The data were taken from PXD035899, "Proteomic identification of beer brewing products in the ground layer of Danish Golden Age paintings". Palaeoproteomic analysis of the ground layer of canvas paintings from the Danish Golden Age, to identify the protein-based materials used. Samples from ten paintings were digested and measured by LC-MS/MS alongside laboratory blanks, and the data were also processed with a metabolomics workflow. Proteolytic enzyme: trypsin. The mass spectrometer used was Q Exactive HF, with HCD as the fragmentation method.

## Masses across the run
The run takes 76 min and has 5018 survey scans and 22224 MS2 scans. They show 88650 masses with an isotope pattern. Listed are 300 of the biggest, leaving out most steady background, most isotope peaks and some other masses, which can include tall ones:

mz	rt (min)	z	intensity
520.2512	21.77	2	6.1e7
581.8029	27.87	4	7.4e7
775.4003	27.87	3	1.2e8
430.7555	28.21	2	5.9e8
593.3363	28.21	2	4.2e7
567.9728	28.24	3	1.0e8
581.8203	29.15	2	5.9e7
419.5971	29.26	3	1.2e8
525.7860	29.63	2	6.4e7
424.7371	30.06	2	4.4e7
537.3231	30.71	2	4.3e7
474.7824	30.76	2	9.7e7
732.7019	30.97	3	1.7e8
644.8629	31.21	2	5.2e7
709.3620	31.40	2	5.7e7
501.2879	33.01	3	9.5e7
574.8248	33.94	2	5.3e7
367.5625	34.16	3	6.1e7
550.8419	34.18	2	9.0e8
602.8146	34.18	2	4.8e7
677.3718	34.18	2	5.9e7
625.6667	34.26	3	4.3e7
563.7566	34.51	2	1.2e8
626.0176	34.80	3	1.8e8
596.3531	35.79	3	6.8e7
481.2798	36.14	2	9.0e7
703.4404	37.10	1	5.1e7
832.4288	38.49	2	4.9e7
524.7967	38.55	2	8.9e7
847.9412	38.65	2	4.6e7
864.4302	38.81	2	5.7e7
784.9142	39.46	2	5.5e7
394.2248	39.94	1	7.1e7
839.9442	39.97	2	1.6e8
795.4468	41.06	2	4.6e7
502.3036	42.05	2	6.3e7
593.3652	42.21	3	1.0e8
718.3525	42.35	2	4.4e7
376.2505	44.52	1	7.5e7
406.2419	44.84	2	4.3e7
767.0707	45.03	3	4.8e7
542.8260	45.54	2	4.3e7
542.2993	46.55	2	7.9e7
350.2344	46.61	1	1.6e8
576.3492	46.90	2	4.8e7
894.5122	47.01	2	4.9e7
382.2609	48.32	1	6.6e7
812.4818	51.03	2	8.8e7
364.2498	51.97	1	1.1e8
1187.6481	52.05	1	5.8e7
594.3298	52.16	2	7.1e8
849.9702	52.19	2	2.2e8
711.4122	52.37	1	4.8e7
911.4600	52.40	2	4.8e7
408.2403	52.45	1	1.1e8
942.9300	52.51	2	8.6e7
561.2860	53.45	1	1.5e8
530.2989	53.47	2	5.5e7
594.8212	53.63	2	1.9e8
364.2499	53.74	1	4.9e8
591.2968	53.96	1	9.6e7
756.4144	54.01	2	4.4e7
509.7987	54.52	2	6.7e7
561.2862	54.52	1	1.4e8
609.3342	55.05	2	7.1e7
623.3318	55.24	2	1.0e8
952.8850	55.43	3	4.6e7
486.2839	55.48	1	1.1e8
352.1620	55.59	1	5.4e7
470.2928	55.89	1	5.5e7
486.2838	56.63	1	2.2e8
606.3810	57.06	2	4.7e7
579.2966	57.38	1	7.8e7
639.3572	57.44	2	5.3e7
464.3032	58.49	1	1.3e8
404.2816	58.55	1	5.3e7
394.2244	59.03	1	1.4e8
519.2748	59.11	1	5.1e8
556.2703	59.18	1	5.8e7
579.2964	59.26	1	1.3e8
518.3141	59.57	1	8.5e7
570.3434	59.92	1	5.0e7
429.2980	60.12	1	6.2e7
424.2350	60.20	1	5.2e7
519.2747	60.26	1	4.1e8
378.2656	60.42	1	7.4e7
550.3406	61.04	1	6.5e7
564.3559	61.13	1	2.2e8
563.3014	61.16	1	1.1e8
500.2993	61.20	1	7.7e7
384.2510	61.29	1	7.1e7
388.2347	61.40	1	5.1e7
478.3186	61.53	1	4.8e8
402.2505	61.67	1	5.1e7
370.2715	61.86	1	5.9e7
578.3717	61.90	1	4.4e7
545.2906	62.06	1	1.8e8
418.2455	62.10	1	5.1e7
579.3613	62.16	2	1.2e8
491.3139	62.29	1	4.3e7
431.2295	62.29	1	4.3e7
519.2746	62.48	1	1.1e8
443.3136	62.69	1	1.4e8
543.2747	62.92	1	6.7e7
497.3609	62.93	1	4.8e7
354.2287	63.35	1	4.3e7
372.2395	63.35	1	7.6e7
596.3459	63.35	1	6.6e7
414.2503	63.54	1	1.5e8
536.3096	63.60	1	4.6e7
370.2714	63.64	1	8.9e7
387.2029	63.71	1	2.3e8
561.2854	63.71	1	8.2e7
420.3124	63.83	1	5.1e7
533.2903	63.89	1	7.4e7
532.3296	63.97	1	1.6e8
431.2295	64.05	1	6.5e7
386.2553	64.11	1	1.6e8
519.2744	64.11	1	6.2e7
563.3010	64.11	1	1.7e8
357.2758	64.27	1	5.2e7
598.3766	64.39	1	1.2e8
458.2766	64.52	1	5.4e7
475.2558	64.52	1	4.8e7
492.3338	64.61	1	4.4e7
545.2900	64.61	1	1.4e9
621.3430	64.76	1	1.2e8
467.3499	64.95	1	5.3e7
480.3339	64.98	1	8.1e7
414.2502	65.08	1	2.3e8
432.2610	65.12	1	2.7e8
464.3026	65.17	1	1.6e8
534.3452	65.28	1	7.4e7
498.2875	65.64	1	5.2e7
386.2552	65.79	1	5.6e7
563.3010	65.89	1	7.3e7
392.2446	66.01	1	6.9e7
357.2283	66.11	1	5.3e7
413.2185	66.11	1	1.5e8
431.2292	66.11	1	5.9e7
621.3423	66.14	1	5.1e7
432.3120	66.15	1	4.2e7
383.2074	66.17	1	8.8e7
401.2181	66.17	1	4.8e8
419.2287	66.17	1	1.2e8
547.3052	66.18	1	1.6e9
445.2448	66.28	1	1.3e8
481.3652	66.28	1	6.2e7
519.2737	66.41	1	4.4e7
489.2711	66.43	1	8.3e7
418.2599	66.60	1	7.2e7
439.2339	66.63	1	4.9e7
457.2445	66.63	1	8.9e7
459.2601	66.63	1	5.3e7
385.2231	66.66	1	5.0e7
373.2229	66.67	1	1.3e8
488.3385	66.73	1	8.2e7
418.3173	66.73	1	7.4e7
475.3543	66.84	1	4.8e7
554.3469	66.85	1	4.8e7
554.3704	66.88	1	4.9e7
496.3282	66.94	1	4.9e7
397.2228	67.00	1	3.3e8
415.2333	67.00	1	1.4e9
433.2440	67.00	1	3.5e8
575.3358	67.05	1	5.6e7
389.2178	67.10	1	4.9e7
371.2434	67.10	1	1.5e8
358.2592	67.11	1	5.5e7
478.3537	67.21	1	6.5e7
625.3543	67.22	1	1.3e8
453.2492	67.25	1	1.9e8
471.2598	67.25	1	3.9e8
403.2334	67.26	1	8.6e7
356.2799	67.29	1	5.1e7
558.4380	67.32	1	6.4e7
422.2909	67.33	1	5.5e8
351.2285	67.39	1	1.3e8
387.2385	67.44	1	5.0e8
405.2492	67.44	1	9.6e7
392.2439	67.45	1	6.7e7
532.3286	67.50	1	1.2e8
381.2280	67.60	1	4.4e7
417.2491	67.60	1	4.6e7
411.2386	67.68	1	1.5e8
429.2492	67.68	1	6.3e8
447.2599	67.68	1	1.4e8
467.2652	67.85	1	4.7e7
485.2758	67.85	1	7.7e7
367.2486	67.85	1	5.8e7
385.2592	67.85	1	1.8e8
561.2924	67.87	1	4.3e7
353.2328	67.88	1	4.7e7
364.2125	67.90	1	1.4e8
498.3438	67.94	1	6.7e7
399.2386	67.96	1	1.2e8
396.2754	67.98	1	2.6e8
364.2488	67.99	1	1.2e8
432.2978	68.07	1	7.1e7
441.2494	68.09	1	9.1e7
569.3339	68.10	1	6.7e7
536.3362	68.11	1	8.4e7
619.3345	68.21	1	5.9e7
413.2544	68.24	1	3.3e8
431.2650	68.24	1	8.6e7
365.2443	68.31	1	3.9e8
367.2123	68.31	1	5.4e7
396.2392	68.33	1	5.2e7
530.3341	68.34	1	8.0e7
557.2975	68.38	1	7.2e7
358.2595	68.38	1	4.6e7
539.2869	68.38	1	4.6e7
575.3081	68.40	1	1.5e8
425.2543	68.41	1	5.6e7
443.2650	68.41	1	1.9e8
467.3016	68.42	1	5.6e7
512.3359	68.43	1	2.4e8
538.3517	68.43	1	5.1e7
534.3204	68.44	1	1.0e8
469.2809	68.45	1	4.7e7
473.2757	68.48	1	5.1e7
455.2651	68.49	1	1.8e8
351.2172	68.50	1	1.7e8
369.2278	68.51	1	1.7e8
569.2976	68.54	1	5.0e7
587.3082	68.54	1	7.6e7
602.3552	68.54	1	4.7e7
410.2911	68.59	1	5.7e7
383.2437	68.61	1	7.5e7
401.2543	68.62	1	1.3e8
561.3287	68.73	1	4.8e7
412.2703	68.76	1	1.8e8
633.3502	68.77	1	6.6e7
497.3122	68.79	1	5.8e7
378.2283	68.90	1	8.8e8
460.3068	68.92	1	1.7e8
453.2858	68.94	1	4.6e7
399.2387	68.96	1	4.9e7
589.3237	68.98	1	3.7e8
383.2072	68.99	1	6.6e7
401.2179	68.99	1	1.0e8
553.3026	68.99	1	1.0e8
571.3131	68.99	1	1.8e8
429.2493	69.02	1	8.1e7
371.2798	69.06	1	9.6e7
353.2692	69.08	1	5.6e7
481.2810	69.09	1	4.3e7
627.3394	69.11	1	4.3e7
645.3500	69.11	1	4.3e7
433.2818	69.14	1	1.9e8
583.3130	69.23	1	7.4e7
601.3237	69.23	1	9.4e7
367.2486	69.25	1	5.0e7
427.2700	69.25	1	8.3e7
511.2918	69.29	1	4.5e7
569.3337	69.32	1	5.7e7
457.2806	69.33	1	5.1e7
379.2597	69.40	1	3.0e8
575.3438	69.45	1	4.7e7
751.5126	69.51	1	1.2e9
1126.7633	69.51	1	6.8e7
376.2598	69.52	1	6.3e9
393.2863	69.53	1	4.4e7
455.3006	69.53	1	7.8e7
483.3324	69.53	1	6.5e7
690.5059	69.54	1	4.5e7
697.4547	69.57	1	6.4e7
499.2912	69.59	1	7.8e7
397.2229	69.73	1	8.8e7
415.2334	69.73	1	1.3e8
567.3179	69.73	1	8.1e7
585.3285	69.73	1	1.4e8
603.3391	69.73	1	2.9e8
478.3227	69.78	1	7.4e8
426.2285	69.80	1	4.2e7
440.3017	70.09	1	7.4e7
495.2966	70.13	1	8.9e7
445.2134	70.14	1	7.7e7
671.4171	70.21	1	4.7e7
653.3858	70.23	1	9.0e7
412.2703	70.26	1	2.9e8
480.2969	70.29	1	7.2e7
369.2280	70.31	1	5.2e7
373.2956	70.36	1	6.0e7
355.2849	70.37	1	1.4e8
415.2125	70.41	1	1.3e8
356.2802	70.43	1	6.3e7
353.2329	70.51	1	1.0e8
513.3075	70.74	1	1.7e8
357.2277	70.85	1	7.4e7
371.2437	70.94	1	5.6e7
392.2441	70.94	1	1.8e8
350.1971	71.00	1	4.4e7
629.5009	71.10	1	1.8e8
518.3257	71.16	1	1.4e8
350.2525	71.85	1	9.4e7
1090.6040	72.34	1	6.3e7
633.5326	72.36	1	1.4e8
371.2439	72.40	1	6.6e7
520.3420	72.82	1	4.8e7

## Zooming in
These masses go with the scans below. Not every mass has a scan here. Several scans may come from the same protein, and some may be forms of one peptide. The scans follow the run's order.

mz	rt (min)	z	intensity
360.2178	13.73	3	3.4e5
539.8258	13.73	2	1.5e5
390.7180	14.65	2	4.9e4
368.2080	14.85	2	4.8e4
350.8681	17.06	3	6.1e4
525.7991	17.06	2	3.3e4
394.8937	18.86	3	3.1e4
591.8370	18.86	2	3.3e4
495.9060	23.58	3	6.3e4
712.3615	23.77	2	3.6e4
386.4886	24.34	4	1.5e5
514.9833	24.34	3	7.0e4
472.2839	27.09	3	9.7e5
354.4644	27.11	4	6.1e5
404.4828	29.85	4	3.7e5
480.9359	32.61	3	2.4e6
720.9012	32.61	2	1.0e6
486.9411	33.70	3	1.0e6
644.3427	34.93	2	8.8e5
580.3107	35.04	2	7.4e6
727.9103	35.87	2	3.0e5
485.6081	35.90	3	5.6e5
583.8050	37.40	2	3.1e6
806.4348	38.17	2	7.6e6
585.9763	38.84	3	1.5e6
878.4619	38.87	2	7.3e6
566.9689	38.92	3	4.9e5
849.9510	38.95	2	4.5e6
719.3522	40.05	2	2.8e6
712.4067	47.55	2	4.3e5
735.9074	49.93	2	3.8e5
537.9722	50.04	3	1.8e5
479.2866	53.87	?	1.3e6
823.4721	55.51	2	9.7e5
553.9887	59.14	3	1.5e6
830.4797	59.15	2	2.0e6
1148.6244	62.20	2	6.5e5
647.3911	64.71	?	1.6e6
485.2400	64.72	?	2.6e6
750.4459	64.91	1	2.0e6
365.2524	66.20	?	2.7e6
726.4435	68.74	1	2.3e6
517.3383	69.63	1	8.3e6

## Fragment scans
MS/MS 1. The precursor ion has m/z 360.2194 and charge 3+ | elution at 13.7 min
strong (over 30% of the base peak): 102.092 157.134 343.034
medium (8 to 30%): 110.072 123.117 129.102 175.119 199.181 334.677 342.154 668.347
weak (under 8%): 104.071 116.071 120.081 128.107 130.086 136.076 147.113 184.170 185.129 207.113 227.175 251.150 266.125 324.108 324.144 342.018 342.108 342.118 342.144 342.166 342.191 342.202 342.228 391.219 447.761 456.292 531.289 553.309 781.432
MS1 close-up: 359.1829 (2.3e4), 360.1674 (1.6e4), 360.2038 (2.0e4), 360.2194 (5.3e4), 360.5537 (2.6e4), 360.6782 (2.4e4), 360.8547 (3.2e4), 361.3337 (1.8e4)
Peak identities:
157.134  a2
334.677  y5(2+)
129.102  y1-H2O
110.072  imm(H)
668.347  y5
391.219  y6(2+)
130.086  y1-NH3
447.761  y7(2+)
147.113  y1
185.129  b2
531.289  y4
781.432  y6
Best match: AIILHQQQK (confidence 0.99)

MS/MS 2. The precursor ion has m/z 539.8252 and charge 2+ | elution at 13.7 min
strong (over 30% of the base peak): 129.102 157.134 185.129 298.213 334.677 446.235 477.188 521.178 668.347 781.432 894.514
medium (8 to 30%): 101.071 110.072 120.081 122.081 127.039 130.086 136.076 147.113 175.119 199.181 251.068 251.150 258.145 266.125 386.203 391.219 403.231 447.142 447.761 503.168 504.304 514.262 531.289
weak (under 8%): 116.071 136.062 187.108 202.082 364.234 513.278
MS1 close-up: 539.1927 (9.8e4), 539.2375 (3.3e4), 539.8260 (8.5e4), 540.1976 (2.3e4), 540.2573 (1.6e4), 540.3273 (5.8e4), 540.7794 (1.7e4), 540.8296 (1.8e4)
Same neutral mass as scan 1, in a different charge state and at about the same time. Recurring here: scan 1's b2, y1, y4, y5, y5(2+), y6, y6(2+) and y7(2+).
Peak identities:
157.134  a2
185.129  b2
668.347  y5
129.102  y1-H2O
781.432  y6
298.213  b3
894.514  y7
334.677  y5(2+)
110.072  imm(H)
391.219  y6(2+)
130.086  y1-NH3
147.113  y1
447.761  y7(2+)
531.289  y4
514.262  y4-NH3
403.231  y3
386.203  y3-NH3
101.071  imm(Q)
251.150  int. LH
504.304  y8(2+)
258.145  y2-NH3
266.125  int. HQ
513.278  y4-H2O
364.234  int. ILH
Best match: AIILHQQQK (confidence 0.99)

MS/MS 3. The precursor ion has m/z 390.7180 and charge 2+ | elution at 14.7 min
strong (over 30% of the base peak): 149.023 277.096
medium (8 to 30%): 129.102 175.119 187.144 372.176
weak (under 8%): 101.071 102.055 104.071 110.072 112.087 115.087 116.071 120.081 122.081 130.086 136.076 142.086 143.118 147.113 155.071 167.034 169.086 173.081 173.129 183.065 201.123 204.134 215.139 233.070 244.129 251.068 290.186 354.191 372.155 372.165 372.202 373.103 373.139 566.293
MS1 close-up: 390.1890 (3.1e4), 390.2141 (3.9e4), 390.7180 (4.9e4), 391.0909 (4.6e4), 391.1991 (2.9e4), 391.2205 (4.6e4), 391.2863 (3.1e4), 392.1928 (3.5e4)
Peak identities:
187.144  a2
129.102  y1-H2O
136.076  imm(Y)
566.293  y6
130.086  y1-NH3
147.113  y1
204.134  y2
215.139  b2
Best match: TLAAGYGK (confidence 0.40); alternatively TINSFAK (confidence 0.05); alternatively other (confidence 0.55)
The fragments do not clearly separate these candidates.

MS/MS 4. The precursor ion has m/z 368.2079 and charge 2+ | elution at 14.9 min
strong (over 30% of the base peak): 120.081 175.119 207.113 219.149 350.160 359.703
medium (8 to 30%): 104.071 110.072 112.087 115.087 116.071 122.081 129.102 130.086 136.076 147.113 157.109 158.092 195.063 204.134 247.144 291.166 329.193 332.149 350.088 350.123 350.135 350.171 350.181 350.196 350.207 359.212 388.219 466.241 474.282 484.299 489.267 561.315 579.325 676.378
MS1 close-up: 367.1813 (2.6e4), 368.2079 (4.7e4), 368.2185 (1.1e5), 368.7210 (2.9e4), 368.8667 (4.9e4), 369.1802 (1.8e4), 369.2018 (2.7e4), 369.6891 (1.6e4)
Peak identities:
120.081  imm(F)
219.149  a2
129.102  y1-H2O
489.267  y5
388.219  y4
130.086  y1-NH3
147.113  y1
291.166  y3
247.144  b2
204.134  y2
Best match: FVTPSGK (confidence 0.85); alternatively other (confidence 0.15)

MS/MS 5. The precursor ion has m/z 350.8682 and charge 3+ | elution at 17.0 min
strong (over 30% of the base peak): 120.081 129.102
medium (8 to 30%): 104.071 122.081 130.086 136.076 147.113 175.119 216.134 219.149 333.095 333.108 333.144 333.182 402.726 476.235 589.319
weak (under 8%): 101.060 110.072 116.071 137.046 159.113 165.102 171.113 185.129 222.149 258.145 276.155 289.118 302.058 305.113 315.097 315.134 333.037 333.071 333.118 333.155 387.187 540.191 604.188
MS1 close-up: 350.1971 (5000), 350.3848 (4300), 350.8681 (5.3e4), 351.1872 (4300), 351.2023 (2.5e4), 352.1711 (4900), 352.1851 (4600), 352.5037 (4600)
Peak identities:
120.081  imm(F)
129.102  y1-H2O
219.149  a2
589.319  y5
130.086  y1-NH3
476.235  y4
147.113  y1
216.134  int. SK
402.726  y7(2+)
258.145  y2-H2O
276.155  y2
185.129  int. LA
387.187  y3-H2O
Best match: FVSKLAEEK (confidence 0.99)

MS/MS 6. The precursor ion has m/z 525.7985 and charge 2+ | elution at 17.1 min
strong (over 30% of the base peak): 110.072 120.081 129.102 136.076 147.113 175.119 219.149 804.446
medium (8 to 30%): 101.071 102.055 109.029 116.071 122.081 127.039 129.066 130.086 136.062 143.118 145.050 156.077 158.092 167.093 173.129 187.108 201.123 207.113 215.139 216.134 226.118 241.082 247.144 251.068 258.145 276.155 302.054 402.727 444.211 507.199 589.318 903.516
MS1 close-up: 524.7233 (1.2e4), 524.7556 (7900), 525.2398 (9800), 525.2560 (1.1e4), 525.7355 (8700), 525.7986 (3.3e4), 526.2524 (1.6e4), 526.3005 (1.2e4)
The same neutral mass as scan 5, at another charge and at about the same time. Recurring here: that scan's y1, y2, y5 and y7(2+).
Peak identities:
120.081  imm(F)
219.149  a2
129.102  y1-H2O
804.446  y7
147.113  y1
130.086  y1-NH3
247.144  b2
102.055  imm(E)
589.318  y5
276.155  y2
402.727  y7(2+)
903.516  y8
258.145  y2-H2O
Best match: FVSKLAEEK (confidence 0.98)

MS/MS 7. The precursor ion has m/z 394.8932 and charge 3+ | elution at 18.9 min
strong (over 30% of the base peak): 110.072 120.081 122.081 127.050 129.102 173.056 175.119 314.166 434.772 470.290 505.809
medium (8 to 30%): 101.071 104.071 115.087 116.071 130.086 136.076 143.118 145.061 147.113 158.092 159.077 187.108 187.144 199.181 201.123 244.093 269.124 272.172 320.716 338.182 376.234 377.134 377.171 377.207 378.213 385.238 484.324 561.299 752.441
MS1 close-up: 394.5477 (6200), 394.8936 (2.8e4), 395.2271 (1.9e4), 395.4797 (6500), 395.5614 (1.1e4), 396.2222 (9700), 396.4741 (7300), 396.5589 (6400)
Peak identities:
434.772  y7(2+)
505.809  y9(2+)
470.290  y8(2+)
175.119  y1
173.056  b2
145.061  a2
385.238  y6(2+)
244.093  b3
320.716  y5(2+)
484.324  y4
752.441  y6-NH3
158.092  y1-NH3
376.234  y6-H2O(2+)
Best match: GDAAVERPLVR (confidence 0.99)

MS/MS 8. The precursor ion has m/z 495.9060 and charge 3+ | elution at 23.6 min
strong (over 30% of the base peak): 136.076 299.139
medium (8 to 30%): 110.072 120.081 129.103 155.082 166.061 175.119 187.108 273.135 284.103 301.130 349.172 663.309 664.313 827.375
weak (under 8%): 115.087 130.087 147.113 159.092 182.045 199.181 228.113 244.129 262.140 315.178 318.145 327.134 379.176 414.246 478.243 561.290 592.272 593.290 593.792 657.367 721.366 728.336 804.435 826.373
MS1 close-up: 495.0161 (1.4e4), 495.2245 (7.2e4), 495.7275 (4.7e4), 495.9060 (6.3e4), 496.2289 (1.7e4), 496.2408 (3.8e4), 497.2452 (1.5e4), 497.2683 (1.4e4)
Peak identities:
136.076  imm(Y)
301.130  b2
110.072  imm(H)
120.081  imm(F)
175.119  y1
155.082  int. PG
273.135  a2
318.145  int. PGY
561.290  y10-CH4SO(2+)
657.367  y6-CH4SO
379.176  y3
721.366  y6
478.243  y4
414.246  y4-CH4SO
804.435  y7-CH4SO
315.178  y3-CH4SO
593.792  y10(2+) isotope
593.290  y10(2+)
244.129  int. GK[Carboxymethyl]
Best match: YHPGYFGK[Carboxymethyl]VGM[Oxidation]R (confidence 0.40); alternatively other (confidence 0.60)

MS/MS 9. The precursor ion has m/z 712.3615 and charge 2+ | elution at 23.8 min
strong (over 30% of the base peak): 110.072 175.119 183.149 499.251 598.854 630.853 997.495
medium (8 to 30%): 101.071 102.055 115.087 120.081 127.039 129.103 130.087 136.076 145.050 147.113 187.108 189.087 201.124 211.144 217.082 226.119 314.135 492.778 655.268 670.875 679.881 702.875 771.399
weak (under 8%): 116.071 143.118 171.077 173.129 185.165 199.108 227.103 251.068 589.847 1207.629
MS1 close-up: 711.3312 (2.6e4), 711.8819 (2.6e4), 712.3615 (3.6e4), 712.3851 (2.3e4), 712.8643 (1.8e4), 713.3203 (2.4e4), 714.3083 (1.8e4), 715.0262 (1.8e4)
Peak identities:
997.495  y9
499.251  y9(2+)
129.103  y1-H2O
314.135  b3
217.082  b2
147.113  y1
189.087  a2
130.087  y1-NH3
102.055  imm(E)
655.268  int. PEANNE
771.399  y7
1207.629  y11
Best match: SEPIPEANNEPVK (confidence 0.85); alternatively other (confidence 0.15)

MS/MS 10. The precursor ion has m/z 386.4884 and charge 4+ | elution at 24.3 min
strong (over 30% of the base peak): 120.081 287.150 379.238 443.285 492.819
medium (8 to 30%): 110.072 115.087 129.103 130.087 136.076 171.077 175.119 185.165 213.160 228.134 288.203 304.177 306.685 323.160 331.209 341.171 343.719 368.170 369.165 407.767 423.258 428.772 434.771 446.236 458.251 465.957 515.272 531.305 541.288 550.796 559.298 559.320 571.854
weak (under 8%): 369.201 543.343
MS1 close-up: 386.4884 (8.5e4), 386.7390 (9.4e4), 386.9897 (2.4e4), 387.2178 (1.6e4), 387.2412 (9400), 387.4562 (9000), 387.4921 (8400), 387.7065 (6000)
Peak identities:
443.285  y7(2+)
120.081  imm(F)
287.150  b2-NH3
492.819  y8(2+)
304.177  b2
559.298  b5
129.103  y1-H2O
458.251  b4
541.288  b5-H2O
407.767  y6(2+)
465.957  y12(3+)
571.854  y10(2+)
434.771  y7-NH3(2+)
531.305  a5
130.087  y1-NH3
543.343  y9(2+)
Best match: FRPGTVALREIRK (confidence 0.99)

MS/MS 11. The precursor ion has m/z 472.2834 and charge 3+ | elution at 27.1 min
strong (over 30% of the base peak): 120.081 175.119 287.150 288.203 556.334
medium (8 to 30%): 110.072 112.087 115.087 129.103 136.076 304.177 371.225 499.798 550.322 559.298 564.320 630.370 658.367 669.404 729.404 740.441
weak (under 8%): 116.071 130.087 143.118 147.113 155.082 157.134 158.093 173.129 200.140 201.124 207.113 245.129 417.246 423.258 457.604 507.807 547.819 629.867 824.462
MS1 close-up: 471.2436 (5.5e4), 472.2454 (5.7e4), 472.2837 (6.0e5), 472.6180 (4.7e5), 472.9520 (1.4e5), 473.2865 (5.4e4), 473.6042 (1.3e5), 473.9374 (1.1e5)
Against scan 10, this peptide measures about 128.10 Da lighter. Recurring here: scan 10's b2 and b5. Moved by the same mass, divided by the ion's charge: scan 10's y10(2+) to 507.807 (y9(2+) here), y12(3+) to 423.258 (y11(3+) here).
Peak identities:
556.334  y10(2+)
288.203  y2
287.150  b2-NH3
120.081  imm(F)
175.119  y1
564.320  b10(2+)
304.177  b2
559.298  b5
740.441  y6-NH3
371.225  y10(3+)
669.404  y5-NH3
658.367  b6
499.798  b9(2+)
729.404  b7
630.370  a6
112.087  imm(R-NH3)
507.807  y9(2+)
417.246  y3
201.124  int. TV
173.129  int. TV-CO
158.093  y1-NH3
547.819  y10-NH3(2+)
423.258  y11(3+)
155.082  int. PG
Best match: FRPGTVALREIR (confidence 0.99)

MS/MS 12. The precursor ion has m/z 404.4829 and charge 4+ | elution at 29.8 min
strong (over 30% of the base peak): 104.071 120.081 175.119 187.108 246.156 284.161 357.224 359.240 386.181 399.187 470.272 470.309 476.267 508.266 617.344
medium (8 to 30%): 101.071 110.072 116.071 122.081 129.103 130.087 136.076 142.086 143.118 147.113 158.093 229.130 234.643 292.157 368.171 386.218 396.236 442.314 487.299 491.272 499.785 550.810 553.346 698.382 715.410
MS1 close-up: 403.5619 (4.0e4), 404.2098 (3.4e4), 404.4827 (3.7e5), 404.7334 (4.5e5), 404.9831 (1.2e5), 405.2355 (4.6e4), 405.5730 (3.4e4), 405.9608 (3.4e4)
Peak identities:
359.240  y3
175.119  y1
470.309  b4
508.266  b8(2+)
246.156  y2
357.224  b3
617.344  b5
470.272  y4-NH3
120.081  b2-NH3(2+)
399.187  int. PK[Carboxymethyl]D
284.161  int. PK[Carboxymethyl]
442.314  a4
101.071  imm(Q)
491.272  y8-NH3(2+)
158.093  y1-NH3
698.382  y6-NH3
229.130  y2-NH3
715.410  y6
499.785  y8(2+)
487.299  y4
553.346  b5-CH4SO
Best match: RVTIM[Oxidation]PK[Carboxymethyl]DIQLAR (confidence 0.75); alternatively other (confidence 0.25)

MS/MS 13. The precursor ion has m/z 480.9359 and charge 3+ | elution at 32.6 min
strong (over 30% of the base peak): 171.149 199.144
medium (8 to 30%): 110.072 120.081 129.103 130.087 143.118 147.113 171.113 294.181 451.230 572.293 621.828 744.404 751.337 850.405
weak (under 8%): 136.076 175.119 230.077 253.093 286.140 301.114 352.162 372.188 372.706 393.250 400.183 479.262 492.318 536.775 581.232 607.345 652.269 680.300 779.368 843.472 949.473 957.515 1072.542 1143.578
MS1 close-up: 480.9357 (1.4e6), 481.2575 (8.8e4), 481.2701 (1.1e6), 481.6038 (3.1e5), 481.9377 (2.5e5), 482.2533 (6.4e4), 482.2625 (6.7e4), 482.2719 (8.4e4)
Peak identities:
171.149  a2
199.144  b2
147.113  y1
120.081  imm(F)
294.181  y2
129.103  y1-H2O
744.404  y6
143.118  int. VA-CO
130.087  y1-NH3
572.293  y10(2+)
110.072  imm(H)
171.113  int. VA
451.230  int. VHDV
621.828  y11(2+)
607.345  y5
536.775  y9(2+)
949.473  b9
1072.542  y9
301.114  int. ADN
400.183  int. VADN
352.162  int. VHD
492.318  y4
479.262  y8(2+)
230.077  int. DN
393.250  y3
253.093  int. HD
843.472  y7
1143.578  y10
286.140  int. VAD
372.706  y6(2+)
957.515  y8
Best match: VVVADNVHDVVFK (confidence 0.99)

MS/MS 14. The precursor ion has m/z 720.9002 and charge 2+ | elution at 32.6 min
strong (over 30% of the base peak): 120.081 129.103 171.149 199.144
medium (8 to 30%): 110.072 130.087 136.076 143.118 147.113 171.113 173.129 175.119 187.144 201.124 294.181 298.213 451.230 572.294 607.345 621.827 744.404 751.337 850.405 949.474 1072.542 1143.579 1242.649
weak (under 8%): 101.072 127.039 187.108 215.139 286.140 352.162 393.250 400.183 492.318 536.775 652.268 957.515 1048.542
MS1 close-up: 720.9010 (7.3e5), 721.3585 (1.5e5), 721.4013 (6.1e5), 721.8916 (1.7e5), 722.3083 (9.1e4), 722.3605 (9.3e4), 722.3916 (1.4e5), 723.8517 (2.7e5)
The same neutral mass as scan 13, in a different charge state and at about the same time. The peaks in common include scan 13's y5, y6, y8, y9, y9(2+), y10, y10(2+) and y11(2+).
Peak identities:
199.144  b2
171.149  a2
129.103  y1-H2O
120.081  imm(F)
147.113  y1
294.181  y2
1143.579  y10
110.072  imm(H)
744.404  y6
1242.649  y11
949.474  b9
298.213  b3
621.827  y11(2+)
130.087  y1-NH3
572.294  y10(2+)
1072.542  y9
143.118  int. VA-CO
171.113  int. VA
451.230  int. VHDV
607.345  y5
957.515  y8
352.162  int. VHD
492.318  y4
286.140  int. VAD
393.250  y3
536.775  y9(2+)
400.183  int. VADN
1048.542  b10
Best match: VVVADNVHDVVFK (confidence 0.99)

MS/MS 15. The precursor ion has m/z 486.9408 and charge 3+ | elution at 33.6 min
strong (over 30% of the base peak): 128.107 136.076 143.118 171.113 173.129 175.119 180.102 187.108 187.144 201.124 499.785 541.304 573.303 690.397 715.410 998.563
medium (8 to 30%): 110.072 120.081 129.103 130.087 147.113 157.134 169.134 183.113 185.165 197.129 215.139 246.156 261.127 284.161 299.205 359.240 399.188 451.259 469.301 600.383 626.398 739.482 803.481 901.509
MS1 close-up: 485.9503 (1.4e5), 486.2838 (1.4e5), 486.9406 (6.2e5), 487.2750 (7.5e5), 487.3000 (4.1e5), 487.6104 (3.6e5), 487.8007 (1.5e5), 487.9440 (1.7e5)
Peak identities:
998.563  y8
499.785  y8(2+)
173.129  a2
175.119  y1
187.144  int. TI-CO
201.124  b2
715.410  y6
541.304  y9-CH4SO(2+)
573.303  y9(2+)
215.139  int. TI
600.383  y5
359.240  y3
284.161  int. PK[Carboxymethyl]
197.129  int. TI-H2O
901.509  y7
261.127  int. IM[Oxidation]
246.156  y2
451.259  y7(2+)
399.188  int. PK[Carboxymethyl]D
183.113  b2-H2O
Best match: VTIM[Oxidation]PK[Carboxymethyl]DIQLAR (confidence 0.75); alternatively other (confidence 0.25)

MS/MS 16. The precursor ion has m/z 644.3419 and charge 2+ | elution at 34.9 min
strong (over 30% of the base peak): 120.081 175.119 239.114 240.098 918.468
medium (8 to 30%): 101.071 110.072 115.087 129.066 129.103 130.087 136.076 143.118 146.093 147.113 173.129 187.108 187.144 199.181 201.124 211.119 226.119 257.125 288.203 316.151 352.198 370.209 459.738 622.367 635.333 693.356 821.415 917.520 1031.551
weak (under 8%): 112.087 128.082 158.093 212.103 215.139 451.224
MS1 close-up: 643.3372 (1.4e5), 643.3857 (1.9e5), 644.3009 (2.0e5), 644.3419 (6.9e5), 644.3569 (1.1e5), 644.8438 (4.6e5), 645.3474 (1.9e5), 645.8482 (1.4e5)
Peak identities:
918.468  y7
175.119  y1
239.114  b2-H2O
240.098  b2-NH3
120.081  imm(F)
257.125  b2
288.203  y2
459.738  y7(2+)
1031.551  y8
635.333  precursor-H2O(2+)
226.119  int. PQ
693.356  y5
352.198  b3-H2O
101.071  a1
370.209  b3
821.415  y6
451.224  y7-NH3(2+)
158.093  y1-NH3
112.087  imm(R-NH3)
Best match: QQLPQFEEIR (confidence 0.99)

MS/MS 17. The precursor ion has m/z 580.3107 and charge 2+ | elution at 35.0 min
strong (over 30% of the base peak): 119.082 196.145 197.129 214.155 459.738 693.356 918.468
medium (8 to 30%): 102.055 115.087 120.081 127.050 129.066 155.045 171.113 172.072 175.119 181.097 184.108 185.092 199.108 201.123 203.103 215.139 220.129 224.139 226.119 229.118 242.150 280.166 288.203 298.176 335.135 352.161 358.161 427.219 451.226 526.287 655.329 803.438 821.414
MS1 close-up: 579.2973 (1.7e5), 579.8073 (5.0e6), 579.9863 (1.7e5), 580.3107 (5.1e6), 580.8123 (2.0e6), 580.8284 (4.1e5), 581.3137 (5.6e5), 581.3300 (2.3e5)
Against scan 16, the neutral mass is about 128.06 Da lighter. Shared peaks include scan 16's y1, y2, y5, y6, y7 and y7(2+). Moved by the same mass: that scan's b3 to 242.150 (b2 here).
Peak identities:
918.468  y7
214.155  a2
693.356  y5
459.738  y7(2+)
288.203  y2
175.119  y1
224.139  b2-H2O
451.226  y7-NH3(2+)
821.414  y6
120.081  imm(F)
102.055  imm(E)
242.150  b2
Best match: QLPQFEEIR (confidence 0.99)

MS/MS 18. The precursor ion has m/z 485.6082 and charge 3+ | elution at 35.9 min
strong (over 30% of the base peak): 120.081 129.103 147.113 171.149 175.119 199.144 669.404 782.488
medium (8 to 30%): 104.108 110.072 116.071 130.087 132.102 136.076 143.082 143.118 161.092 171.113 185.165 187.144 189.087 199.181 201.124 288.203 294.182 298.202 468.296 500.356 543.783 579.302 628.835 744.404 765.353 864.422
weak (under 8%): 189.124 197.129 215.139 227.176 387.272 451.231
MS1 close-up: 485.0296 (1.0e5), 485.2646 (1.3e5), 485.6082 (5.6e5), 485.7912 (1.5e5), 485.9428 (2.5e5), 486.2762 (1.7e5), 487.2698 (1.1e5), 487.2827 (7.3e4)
Peak identities:
171.149  a2
120.081  imm(F)
199.144  b2
129.103  y1-H2O
147.113  y1
143.118  int. VA-CO
110.072  imm(H)
130.087  y1-NH3
294.182  y2
744.404  y6
171.113  int. VA
579.302  y10(2+)
543.783  y9(2+)
628.835  y11(2+)
197.129  y3(2+)
451.231  int. HDVV
Best match: VVVADNIHDVVFK (confidence 0.99)

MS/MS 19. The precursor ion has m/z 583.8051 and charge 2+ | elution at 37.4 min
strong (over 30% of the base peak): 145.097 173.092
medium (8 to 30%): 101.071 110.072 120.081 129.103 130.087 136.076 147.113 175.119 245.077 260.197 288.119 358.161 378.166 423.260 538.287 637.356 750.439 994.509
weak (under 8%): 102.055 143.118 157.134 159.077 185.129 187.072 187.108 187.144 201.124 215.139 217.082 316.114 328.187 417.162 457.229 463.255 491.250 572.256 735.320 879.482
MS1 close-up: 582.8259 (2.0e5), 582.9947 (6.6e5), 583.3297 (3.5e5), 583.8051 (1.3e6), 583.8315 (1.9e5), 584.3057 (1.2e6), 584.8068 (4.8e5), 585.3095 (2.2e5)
Peak identities:
145.097  a2
173.092  b2
994.509  y8
637.356  y5
245.077  int. DE
136.076  imm(Y)
147.113  y1
288.119  b3
129.103  y1-H2O
538.287  y4
423.260  y3
750.439  y6
358.161  int. DEI
260.197  y2
130.087  y1-NH3
378.166  int. VDY
417.162  b4
328.187  int. IVD
879.482  y7
187.072  int. AD
457.229  int. DEIV
217.082  int. DE-CO
102.055  imm(E)
316.114  int. ADE
159.077  int. AD-CO
491.250  int. IVDY
Best match: TADEIVDYIK (confidence 0.99)

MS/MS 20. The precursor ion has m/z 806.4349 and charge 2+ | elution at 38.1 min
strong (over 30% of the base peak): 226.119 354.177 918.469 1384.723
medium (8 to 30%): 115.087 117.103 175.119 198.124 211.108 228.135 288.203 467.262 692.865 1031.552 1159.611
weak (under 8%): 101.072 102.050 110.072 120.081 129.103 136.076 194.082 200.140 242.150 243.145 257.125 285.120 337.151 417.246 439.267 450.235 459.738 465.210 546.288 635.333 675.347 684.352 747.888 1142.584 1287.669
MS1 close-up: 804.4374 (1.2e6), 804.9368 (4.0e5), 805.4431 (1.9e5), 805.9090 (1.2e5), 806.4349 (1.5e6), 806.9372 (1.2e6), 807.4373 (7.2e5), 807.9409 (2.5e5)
Compared with scan 16, the neutral mass is about 324.19 Da heavier. The peaks in common include that scan's y1, y2, y7, y7(2+) and y8.
Peak identities:
918.469  y7
354.177  int. QPQ
226.119  int. QP
1384.723  y11
228.135  b2
1159.611  y9
1031.552  y8
467.262  int. PQQL
692.865  y11(2+)
211.108  b2-NH3
175.119  y1
288.203  y2
198.124  int. QP-CO
684.352  y11-NH3(2+)
257.125  int. QQ
101.072  imm(Q)
635.333  y10-H2O(2+)
459.738  y7(2+)
417.246  y3
1142.584  y9-NH3
120.081  imm(F)
747.888  y12-H2O(2+)
675.347  y5-H2O
1287.669  y10
546.288  y4
200.140  a2
242.150  int. QL
Best match: VQPQQLPQFEEIR (confidence 0.99)

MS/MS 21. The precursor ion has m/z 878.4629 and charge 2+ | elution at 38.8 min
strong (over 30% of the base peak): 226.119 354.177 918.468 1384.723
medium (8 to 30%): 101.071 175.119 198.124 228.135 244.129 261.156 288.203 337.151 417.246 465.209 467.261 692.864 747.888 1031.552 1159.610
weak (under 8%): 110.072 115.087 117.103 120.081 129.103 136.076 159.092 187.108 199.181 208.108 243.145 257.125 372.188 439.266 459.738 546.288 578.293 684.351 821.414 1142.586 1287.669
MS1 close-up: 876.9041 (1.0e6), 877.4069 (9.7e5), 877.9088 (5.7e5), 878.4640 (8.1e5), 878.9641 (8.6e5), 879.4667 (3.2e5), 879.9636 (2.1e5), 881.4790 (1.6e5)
Compared with scan 20, the neutral mass is about 144.06 Da heavier. Recurring here: that scan's y4, y7, y7(2+), y8, y9, y10, y11 and y11(2+). Shifted by that mass: that scan's b2 to 372.188 (b4 here).
Peak identities:
918.468  y7
226.119  b3-H2O
1384.723  y11
354.177  b4-H2O
228.135  int. VQ
101.071  imm(Q)
1031.552  y8
692.864  y11(2+)
175.119  y1
467.261  int. PQQL
1159.610  y9
244.129  b3
288.203  y2
747.888  y12-H2O(2+)
417.246  y3
372.188  b4
257.125  int. QQ
684.351  y11-NH3(2+)
120.081  imm(F)
546.288  y4
1287.669  y10
1142.586  y9-NH3
187.108  int. SV
459.738  y7(2+)
821.414  y6
Best match: GSVQPQQLPQFEEIR (confidence 0.99)

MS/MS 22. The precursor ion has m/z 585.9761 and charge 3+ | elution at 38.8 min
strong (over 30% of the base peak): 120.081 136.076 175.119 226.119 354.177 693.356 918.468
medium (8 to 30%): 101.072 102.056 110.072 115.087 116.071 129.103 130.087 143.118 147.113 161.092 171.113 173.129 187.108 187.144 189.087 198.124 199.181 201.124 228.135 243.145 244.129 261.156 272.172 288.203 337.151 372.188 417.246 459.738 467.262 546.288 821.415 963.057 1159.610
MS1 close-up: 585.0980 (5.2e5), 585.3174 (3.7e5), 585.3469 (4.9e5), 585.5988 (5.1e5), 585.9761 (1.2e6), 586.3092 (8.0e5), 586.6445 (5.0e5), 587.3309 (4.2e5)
Same neutral mass as scan 21, at another charge and at about the same time. Recurring here: scan 21's y1, y2, y3, y4, y6, y7, y7(2+) and y9.
Peak identities:
918.468  y7
226.119  b3-H2O
354.177  b4-H2O
120.081  imm(F)
175.119  y1
693.356  y5
288.203  y2
101.072  imm(Q)
459.738  y7(2+)
228.135  int. VQ
467.262  int. PQQL
821.415  y6
546.288  y4
187.108  int. SV
244.129  b3
1159.610  y9
417.246  y3
102.056  imm(E)
372.188  b4
Best match: GSVQPQQLPQFEEIR (confidence 0.99)

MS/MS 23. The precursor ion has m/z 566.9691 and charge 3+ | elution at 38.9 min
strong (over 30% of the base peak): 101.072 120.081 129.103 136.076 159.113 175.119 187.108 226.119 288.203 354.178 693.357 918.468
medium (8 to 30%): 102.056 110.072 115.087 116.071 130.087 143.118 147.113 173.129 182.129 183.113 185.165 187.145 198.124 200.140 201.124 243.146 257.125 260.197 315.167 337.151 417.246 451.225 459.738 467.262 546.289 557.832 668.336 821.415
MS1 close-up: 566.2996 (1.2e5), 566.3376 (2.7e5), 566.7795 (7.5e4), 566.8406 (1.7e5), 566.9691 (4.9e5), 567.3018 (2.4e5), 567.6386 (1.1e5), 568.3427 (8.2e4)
Relative to scan 22, this peptide measures about 57.02 Da lighter. Shared peaks include that scan's y1, y2, y3, y4, y5, y6, y7 and y7(2+). Shifted by that mass: that scan's b3 to 187.108 (b2 here), b4 to 315.167 (b3 here).
Peak identities:
918.468  y7
159.113  a2
226.119  int. QP
354.178  int. QPQ
120.081  imm(F)
101.072  imm(Q)
175.119  y1
693.357  y5
187.108  b2
288.203  y2
459.738  y7(2+)
315.167  b3
546.289  y4
198.124  int. QP-CO
821.415  y6
467.262  int. PQQL
417.246  y3
257.125  int. QQ
102.056  imm(E)
668.336  b6
451.225  y7-NH3(2+)
Best match: SVQPQQLPQFEEIR (confidence 0.99)

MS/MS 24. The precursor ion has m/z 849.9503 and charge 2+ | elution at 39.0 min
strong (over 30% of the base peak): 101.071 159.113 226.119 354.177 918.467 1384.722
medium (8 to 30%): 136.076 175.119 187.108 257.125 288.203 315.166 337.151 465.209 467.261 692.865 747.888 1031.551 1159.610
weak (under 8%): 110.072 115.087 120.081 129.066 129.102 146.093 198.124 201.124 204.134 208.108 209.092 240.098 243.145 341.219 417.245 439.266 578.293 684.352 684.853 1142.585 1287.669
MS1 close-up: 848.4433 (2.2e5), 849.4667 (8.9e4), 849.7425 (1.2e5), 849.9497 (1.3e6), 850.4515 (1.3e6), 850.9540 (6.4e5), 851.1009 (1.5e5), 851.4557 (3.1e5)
Same neutral mass as scan 23, in a different charge state and at about the same time. The peaks in common include that scan's b2, b3, y1, y2, y3 and y7.
Peak identities:
918.467  y7
354.177  int. QPQ
101.071  imm(Q)
1384.722  y11
159.113  a2
226.119  int. QP
187.108  b2
1031.551  y8
467.261  int. PQQL
747.888  y12-H2O(2+)
175.119  y1
1159.610  y9
692.865  y11(2+)
288.203  y2
315.166  b3
257.125  int. QQ
198.124  int. QP-CO
120.081  imm(F)
417.245  y3
684.853  y11-NH3(2+) isotope
684.352  y11-NH3(2+)
1287.669  y10
1142.585  y9-NH3
Best match: SVQPQQLPQFEEIR (confidence 0.99)

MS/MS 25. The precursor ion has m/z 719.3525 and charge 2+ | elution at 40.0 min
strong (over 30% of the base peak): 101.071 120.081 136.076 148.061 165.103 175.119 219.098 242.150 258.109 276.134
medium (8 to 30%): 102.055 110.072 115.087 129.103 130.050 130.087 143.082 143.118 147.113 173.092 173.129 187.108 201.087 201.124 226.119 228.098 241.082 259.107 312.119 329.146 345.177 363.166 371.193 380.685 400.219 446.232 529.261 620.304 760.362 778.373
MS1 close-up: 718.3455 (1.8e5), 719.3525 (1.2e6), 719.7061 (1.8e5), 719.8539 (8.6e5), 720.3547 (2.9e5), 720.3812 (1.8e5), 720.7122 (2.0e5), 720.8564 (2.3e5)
Peak identities:
148.061  y1
120.081  imm(F)
219.098  y2
276.134  b2
258.109  int. QE
242.150  int. LQ
101.071  imm(Q)
102.055  imm(E)
778.373  b8
201.087  y2-H2O
329.146  int. QEA
130.050  y1-H2O
371.193  int. LQE
143.082  int. AA
259.107  b2-NH3
115.087  int. AA-CO
345.177  int. SSAV
760.362  b8-H2O
620.304  b6
363.166  b3
400.219  int. SALQ
187.108  int. VS
Best match: FQSSAVSALQEAAE (confidence 0.90)

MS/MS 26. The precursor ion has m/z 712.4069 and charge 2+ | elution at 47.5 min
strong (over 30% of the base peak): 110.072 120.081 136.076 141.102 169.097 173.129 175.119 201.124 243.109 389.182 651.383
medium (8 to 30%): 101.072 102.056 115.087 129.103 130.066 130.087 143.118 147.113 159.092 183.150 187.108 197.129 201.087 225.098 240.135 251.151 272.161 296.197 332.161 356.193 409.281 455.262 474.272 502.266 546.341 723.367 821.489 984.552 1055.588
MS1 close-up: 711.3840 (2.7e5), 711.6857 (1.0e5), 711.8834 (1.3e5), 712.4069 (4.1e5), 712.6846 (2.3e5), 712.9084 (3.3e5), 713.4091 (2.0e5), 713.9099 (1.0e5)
Peak identities:
173.129  a2
201.124  b2
169.097  int. AP
651.383  y6
110.072  imm(H)
136.076  imm(Y)
141.102  int. AP-CO
243.109  y2
389.182  int. PAYG
502.266  int. PAYGI
984.552  y9
356.193  y3
240.135  int. APA
296.197  int. PVV
332.161  int. PAY
546.341  int. PVVLH
821.489  y8
272.161  b3
197.129  int. PV
225.098  y2-H2O
409.281  int. IPVV
455.262  y4
1055.588  y10
251.151  int. LH
Best match: SIAPAYGIPVVLHS (confidence 0.99)

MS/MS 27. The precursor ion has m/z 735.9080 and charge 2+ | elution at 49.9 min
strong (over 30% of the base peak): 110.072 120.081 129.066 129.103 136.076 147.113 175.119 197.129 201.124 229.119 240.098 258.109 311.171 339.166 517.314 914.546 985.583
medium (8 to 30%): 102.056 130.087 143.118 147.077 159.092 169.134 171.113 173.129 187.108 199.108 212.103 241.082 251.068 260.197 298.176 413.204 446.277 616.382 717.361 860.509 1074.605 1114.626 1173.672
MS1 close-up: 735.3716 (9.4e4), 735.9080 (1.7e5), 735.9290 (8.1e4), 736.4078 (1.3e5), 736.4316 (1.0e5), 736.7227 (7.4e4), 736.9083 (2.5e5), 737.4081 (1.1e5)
Peak identities:
240.098  b2-H2O
258.109  b2
129.066  int. AG
129.103  y1-H2O
339.166  b3-H2O
147.113  y1
229.119  int. VE
517.314  y4
985.583  y9
914.546  y8
201.124  int. VE-CO
130.087  y1-NH3
446.277  y3
102.056  a1
260.197  y2
1114.626  y10
171.113  int. VA
616.382  y5
143.118  int. VA-CO
159.092  imm(W)
241.082  b2-NH3
Best match: EQVEAGQIVAWLK (confidence 0.99)

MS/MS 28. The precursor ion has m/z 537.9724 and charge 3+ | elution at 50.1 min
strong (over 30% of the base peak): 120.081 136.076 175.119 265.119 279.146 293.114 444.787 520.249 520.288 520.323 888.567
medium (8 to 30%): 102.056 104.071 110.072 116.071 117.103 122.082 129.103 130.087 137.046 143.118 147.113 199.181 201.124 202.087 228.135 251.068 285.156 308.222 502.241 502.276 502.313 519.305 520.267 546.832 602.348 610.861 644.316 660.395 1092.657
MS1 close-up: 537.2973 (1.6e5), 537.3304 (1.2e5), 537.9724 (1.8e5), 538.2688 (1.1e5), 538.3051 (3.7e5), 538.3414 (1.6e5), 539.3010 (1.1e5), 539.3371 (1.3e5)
Peak identities:
136.076  imm(Y)
265.119  a2
120.081  imm(F)
444.787  y7(2+)
293.114  b2
175.119  y1
888.567  y7
546.832  y9(2+)
602.348  y10-NH3(2+)
228.135  int. VQ
610.861  y10(2+)
285.156  int. VQG
1092.657  y9
660.395  y11(2+)
102.056  imm(E)
Best match: YEVQGFPTLK[Methyl]IFR (confidence 0.35); alternatively other (confidence 0.65)

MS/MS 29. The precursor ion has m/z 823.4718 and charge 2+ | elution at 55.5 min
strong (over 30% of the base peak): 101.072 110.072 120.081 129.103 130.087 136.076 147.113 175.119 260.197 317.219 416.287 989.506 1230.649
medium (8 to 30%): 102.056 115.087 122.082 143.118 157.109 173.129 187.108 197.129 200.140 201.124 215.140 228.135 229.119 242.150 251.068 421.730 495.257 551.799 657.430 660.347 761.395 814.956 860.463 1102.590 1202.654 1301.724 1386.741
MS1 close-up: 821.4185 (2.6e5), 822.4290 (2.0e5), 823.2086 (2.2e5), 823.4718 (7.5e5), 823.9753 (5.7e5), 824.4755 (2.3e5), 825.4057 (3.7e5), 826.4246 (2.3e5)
Peak identities:
147.113  y1
129.103  y1-H2O
317.219  y3
120.081  imm(F)
989.506  b8
130.087  y1-NH3
416.287  y4
1230.649  b10
260.197  y2
101.072  imm(Q)
495.257  b8(2+)
1102.590  b9
242.150  int. LQ
814.956  precursor-NH3(2+)
860.463  b7
1386.741  b12
201.124  int. TV
102.056  imm(E)
660.347  b5
228.135  int. QV
421.730  b7-H2O(2+)
551.799  b9(2+)
761.395  b6
173.129  int. TV-CO
657.430  y6
229.119  int. VE
200.140  int. QV-CO
1202.654  a10
Best match: RNFLETVELQVGLK (confidence 0.99)

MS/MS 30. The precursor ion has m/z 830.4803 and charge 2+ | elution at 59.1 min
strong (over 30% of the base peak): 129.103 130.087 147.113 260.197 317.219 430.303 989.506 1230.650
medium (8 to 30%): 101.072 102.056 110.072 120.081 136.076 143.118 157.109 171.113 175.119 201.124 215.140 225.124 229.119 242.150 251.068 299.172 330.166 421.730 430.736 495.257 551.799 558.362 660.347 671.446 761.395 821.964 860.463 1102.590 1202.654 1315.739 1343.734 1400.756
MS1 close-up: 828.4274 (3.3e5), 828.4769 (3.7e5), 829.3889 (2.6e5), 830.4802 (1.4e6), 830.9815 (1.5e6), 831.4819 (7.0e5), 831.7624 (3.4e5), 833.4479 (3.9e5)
Peak identities: no assignments
Best match: no peptide assigned

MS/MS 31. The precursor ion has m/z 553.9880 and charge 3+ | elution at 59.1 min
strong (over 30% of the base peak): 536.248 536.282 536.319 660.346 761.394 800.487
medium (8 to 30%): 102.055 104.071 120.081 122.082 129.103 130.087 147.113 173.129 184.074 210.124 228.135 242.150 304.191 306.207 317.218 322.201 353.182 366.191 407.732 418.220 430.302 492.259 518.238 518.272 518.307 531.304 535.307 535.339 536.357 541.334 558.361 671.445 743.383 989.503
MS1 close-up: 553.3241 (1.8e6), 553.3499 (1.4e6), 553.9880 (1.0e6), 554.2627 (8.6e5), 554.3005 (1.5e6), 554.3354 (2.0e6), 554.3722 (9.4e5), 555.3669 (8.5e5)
Peak identities: no assignments
Best match: no reliable match

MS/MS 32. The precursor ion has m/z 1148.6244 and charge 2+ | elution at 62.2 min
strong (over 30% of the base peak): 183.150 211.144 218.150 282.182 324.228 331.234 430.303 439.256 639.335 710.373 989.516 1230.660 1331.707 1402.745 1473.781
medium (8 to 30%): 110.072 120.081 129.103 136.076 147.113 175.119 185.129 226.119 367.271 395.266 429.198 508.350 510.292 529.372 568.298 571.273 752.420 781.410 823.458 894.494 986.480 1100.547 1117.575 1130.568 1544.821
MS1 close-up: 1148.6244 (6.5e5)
Peak identities:
439.256  int. PILD
183.150  int. PI-CO
211.144  int. PI
324.228  int. PIL
1402.745  y13
331.234  y3
282.182  b3
639.335  int. PILDEA
1331.707  y12
218.150  y2
430.303  y4
1230.660  y11
1473.781  y14
989.516  y9
395.266  b4
568.298  int. PILDE
1117.575  y10
147.113  y1
129.103  y1-H2O
529.372  y5
1544.821  y15
367.271  a4
894.494  b9
823.458  b8
508.350  b5
752.420  b7
429.198  int. LDEA
185.129  b2
1100.547  y10-NH3
Best match: LAPILDEAAATLQSEEDVVIAK (confidence 0.99)

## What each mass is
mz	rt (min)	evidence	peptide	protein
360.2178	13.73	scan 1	AIILHQQQK	Alpha/beta-gliadin (P02863)
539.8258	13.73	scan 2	AIILHQQQK	Alpha/beta-gliadin (P02863)
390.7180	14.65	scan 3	TLAAGYGK (only a guess)	RPL28, if the peptide is right
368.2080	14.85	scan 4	FVTPSGK	PDI (or a close relative)
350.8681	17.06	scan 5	FVSKLAEEK	RPL28
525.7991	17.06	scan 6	FVSKLAEEK	RPL28
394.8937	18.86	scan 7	GDAAVERPLVR	PDI
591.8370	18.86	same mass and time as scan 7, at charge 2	GDAAVERPLVR	PDI
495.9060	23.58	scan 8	YHPGYFGK[Carboxymethyl]VGM[Oxidation]R (only a guess)	RPL28 (or a close relative), if the peptide is right
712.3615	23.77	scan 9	SEPIPEANNEPVK	PDI
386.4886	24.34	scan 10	FRPGTVALREIRK	Histone H3.2 (P68428)
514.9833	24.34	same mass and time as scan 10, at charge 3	FRPGTVALREIRK	Histone H3.2 (P68428)
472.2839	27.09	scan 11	FRPGTVALREIR	Histone H3.2 (P68428)
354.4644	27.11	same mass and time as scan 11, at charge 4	FRPGTVALREIR	Histone H3.2 (P68428)
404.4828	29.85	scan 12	RVTIM[Oxidation]PK[Carboxymethyl]DIQLAR (uncertain)	Histone H3.2 (P68428) (or a close relative), if the peptide is right
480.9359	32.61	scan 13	VVVADNVHDVVFK	a variant or close relative of PDI
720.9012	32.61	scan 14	VVVADNVHDVVFK	a variant or close relative of PDI
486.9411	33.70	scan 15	VTIM[Oxidation]PK[Carboxymethyl]DIQLAR (uncertain)	Histone H3.2 (P68428) (or a close relative), if the peptide is right
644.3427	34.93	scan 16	QQLPQFEEIR	Alpha/beta-gliadin (P02863)
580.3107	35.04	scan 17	QLPQFEEIR	Alpha/beta-gliadin (P02863)
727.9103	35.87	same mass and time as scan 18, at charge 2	VVVADNIHDVVFK	PDI
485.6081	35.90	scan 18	VVVADNIHDVVFK	PDI
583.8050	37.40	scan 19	TADEIVDYIK	PDI
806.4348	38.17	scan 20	VQPQQLPQFEEIR	Alpha/beta-gliadin (P02863)
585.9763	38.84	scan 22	GSVQPQQLPQFEEIR	Alpha/beta-gliadin (P02863)
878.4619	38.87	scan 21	GSVQPQQLPQFEEIR	Alpha/beta-gliadin (P02863)
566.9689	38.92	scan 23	SVQPQQLPQFEEIR	Alpha/beta-gliadin (P02863)
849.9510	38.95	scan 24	SVQPQQLPQFEEIR	Alpha/beta-gliadin (P02863)
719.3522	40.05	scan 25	FQSSAVSALQEAAE	Histone H3.2 (P68428)
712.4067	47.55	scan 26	SIAPAYGIPVVLHS	FBA1
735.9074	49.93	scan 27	EQVEAGQIVAWLK	PDI
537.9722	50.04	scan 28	YEVQGFPTLK[Methyl]IFR (only a guess)	PDI, if the peptide is right
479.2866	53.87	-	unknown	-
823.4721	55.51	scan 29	RNFLETVELQVGLK	RPL1A
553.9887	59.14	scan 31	unknown	-
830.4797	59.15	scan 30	unknown	-
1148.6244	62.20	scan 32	LAPILDEAAATLQSEEDVVIAK	PDI
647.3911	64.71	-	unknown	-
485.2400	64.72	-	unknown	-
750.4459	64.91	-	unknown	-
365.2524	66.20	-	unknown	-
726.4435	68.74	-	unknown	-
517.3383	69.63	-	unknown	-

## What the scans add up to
- Scans 1, 2, 16, 17, 20, 21, 22, 23 and 24: 6 peptides of Alpha/beta-gliadin (P02863, Triticum aestivum). These scans cover residues 198-206 and 242-256 of its 286 residues.
- Scans 4, 7, 9, 13, 14, 18, 19, 27 and 32: 8 peptides of Protein disulfide-isomerase (PDI, P52589, Triticum aestivum) or of its close relatives. Scan 28 may belong here too.
- Scans 10, 11 and 25: 3 peptides of Histone H3.2 (P68428, Triticum aestivum). These scans cover residues 42-54 and 85-98 of its 136 residues. Scans 12 and 15 may belong here too.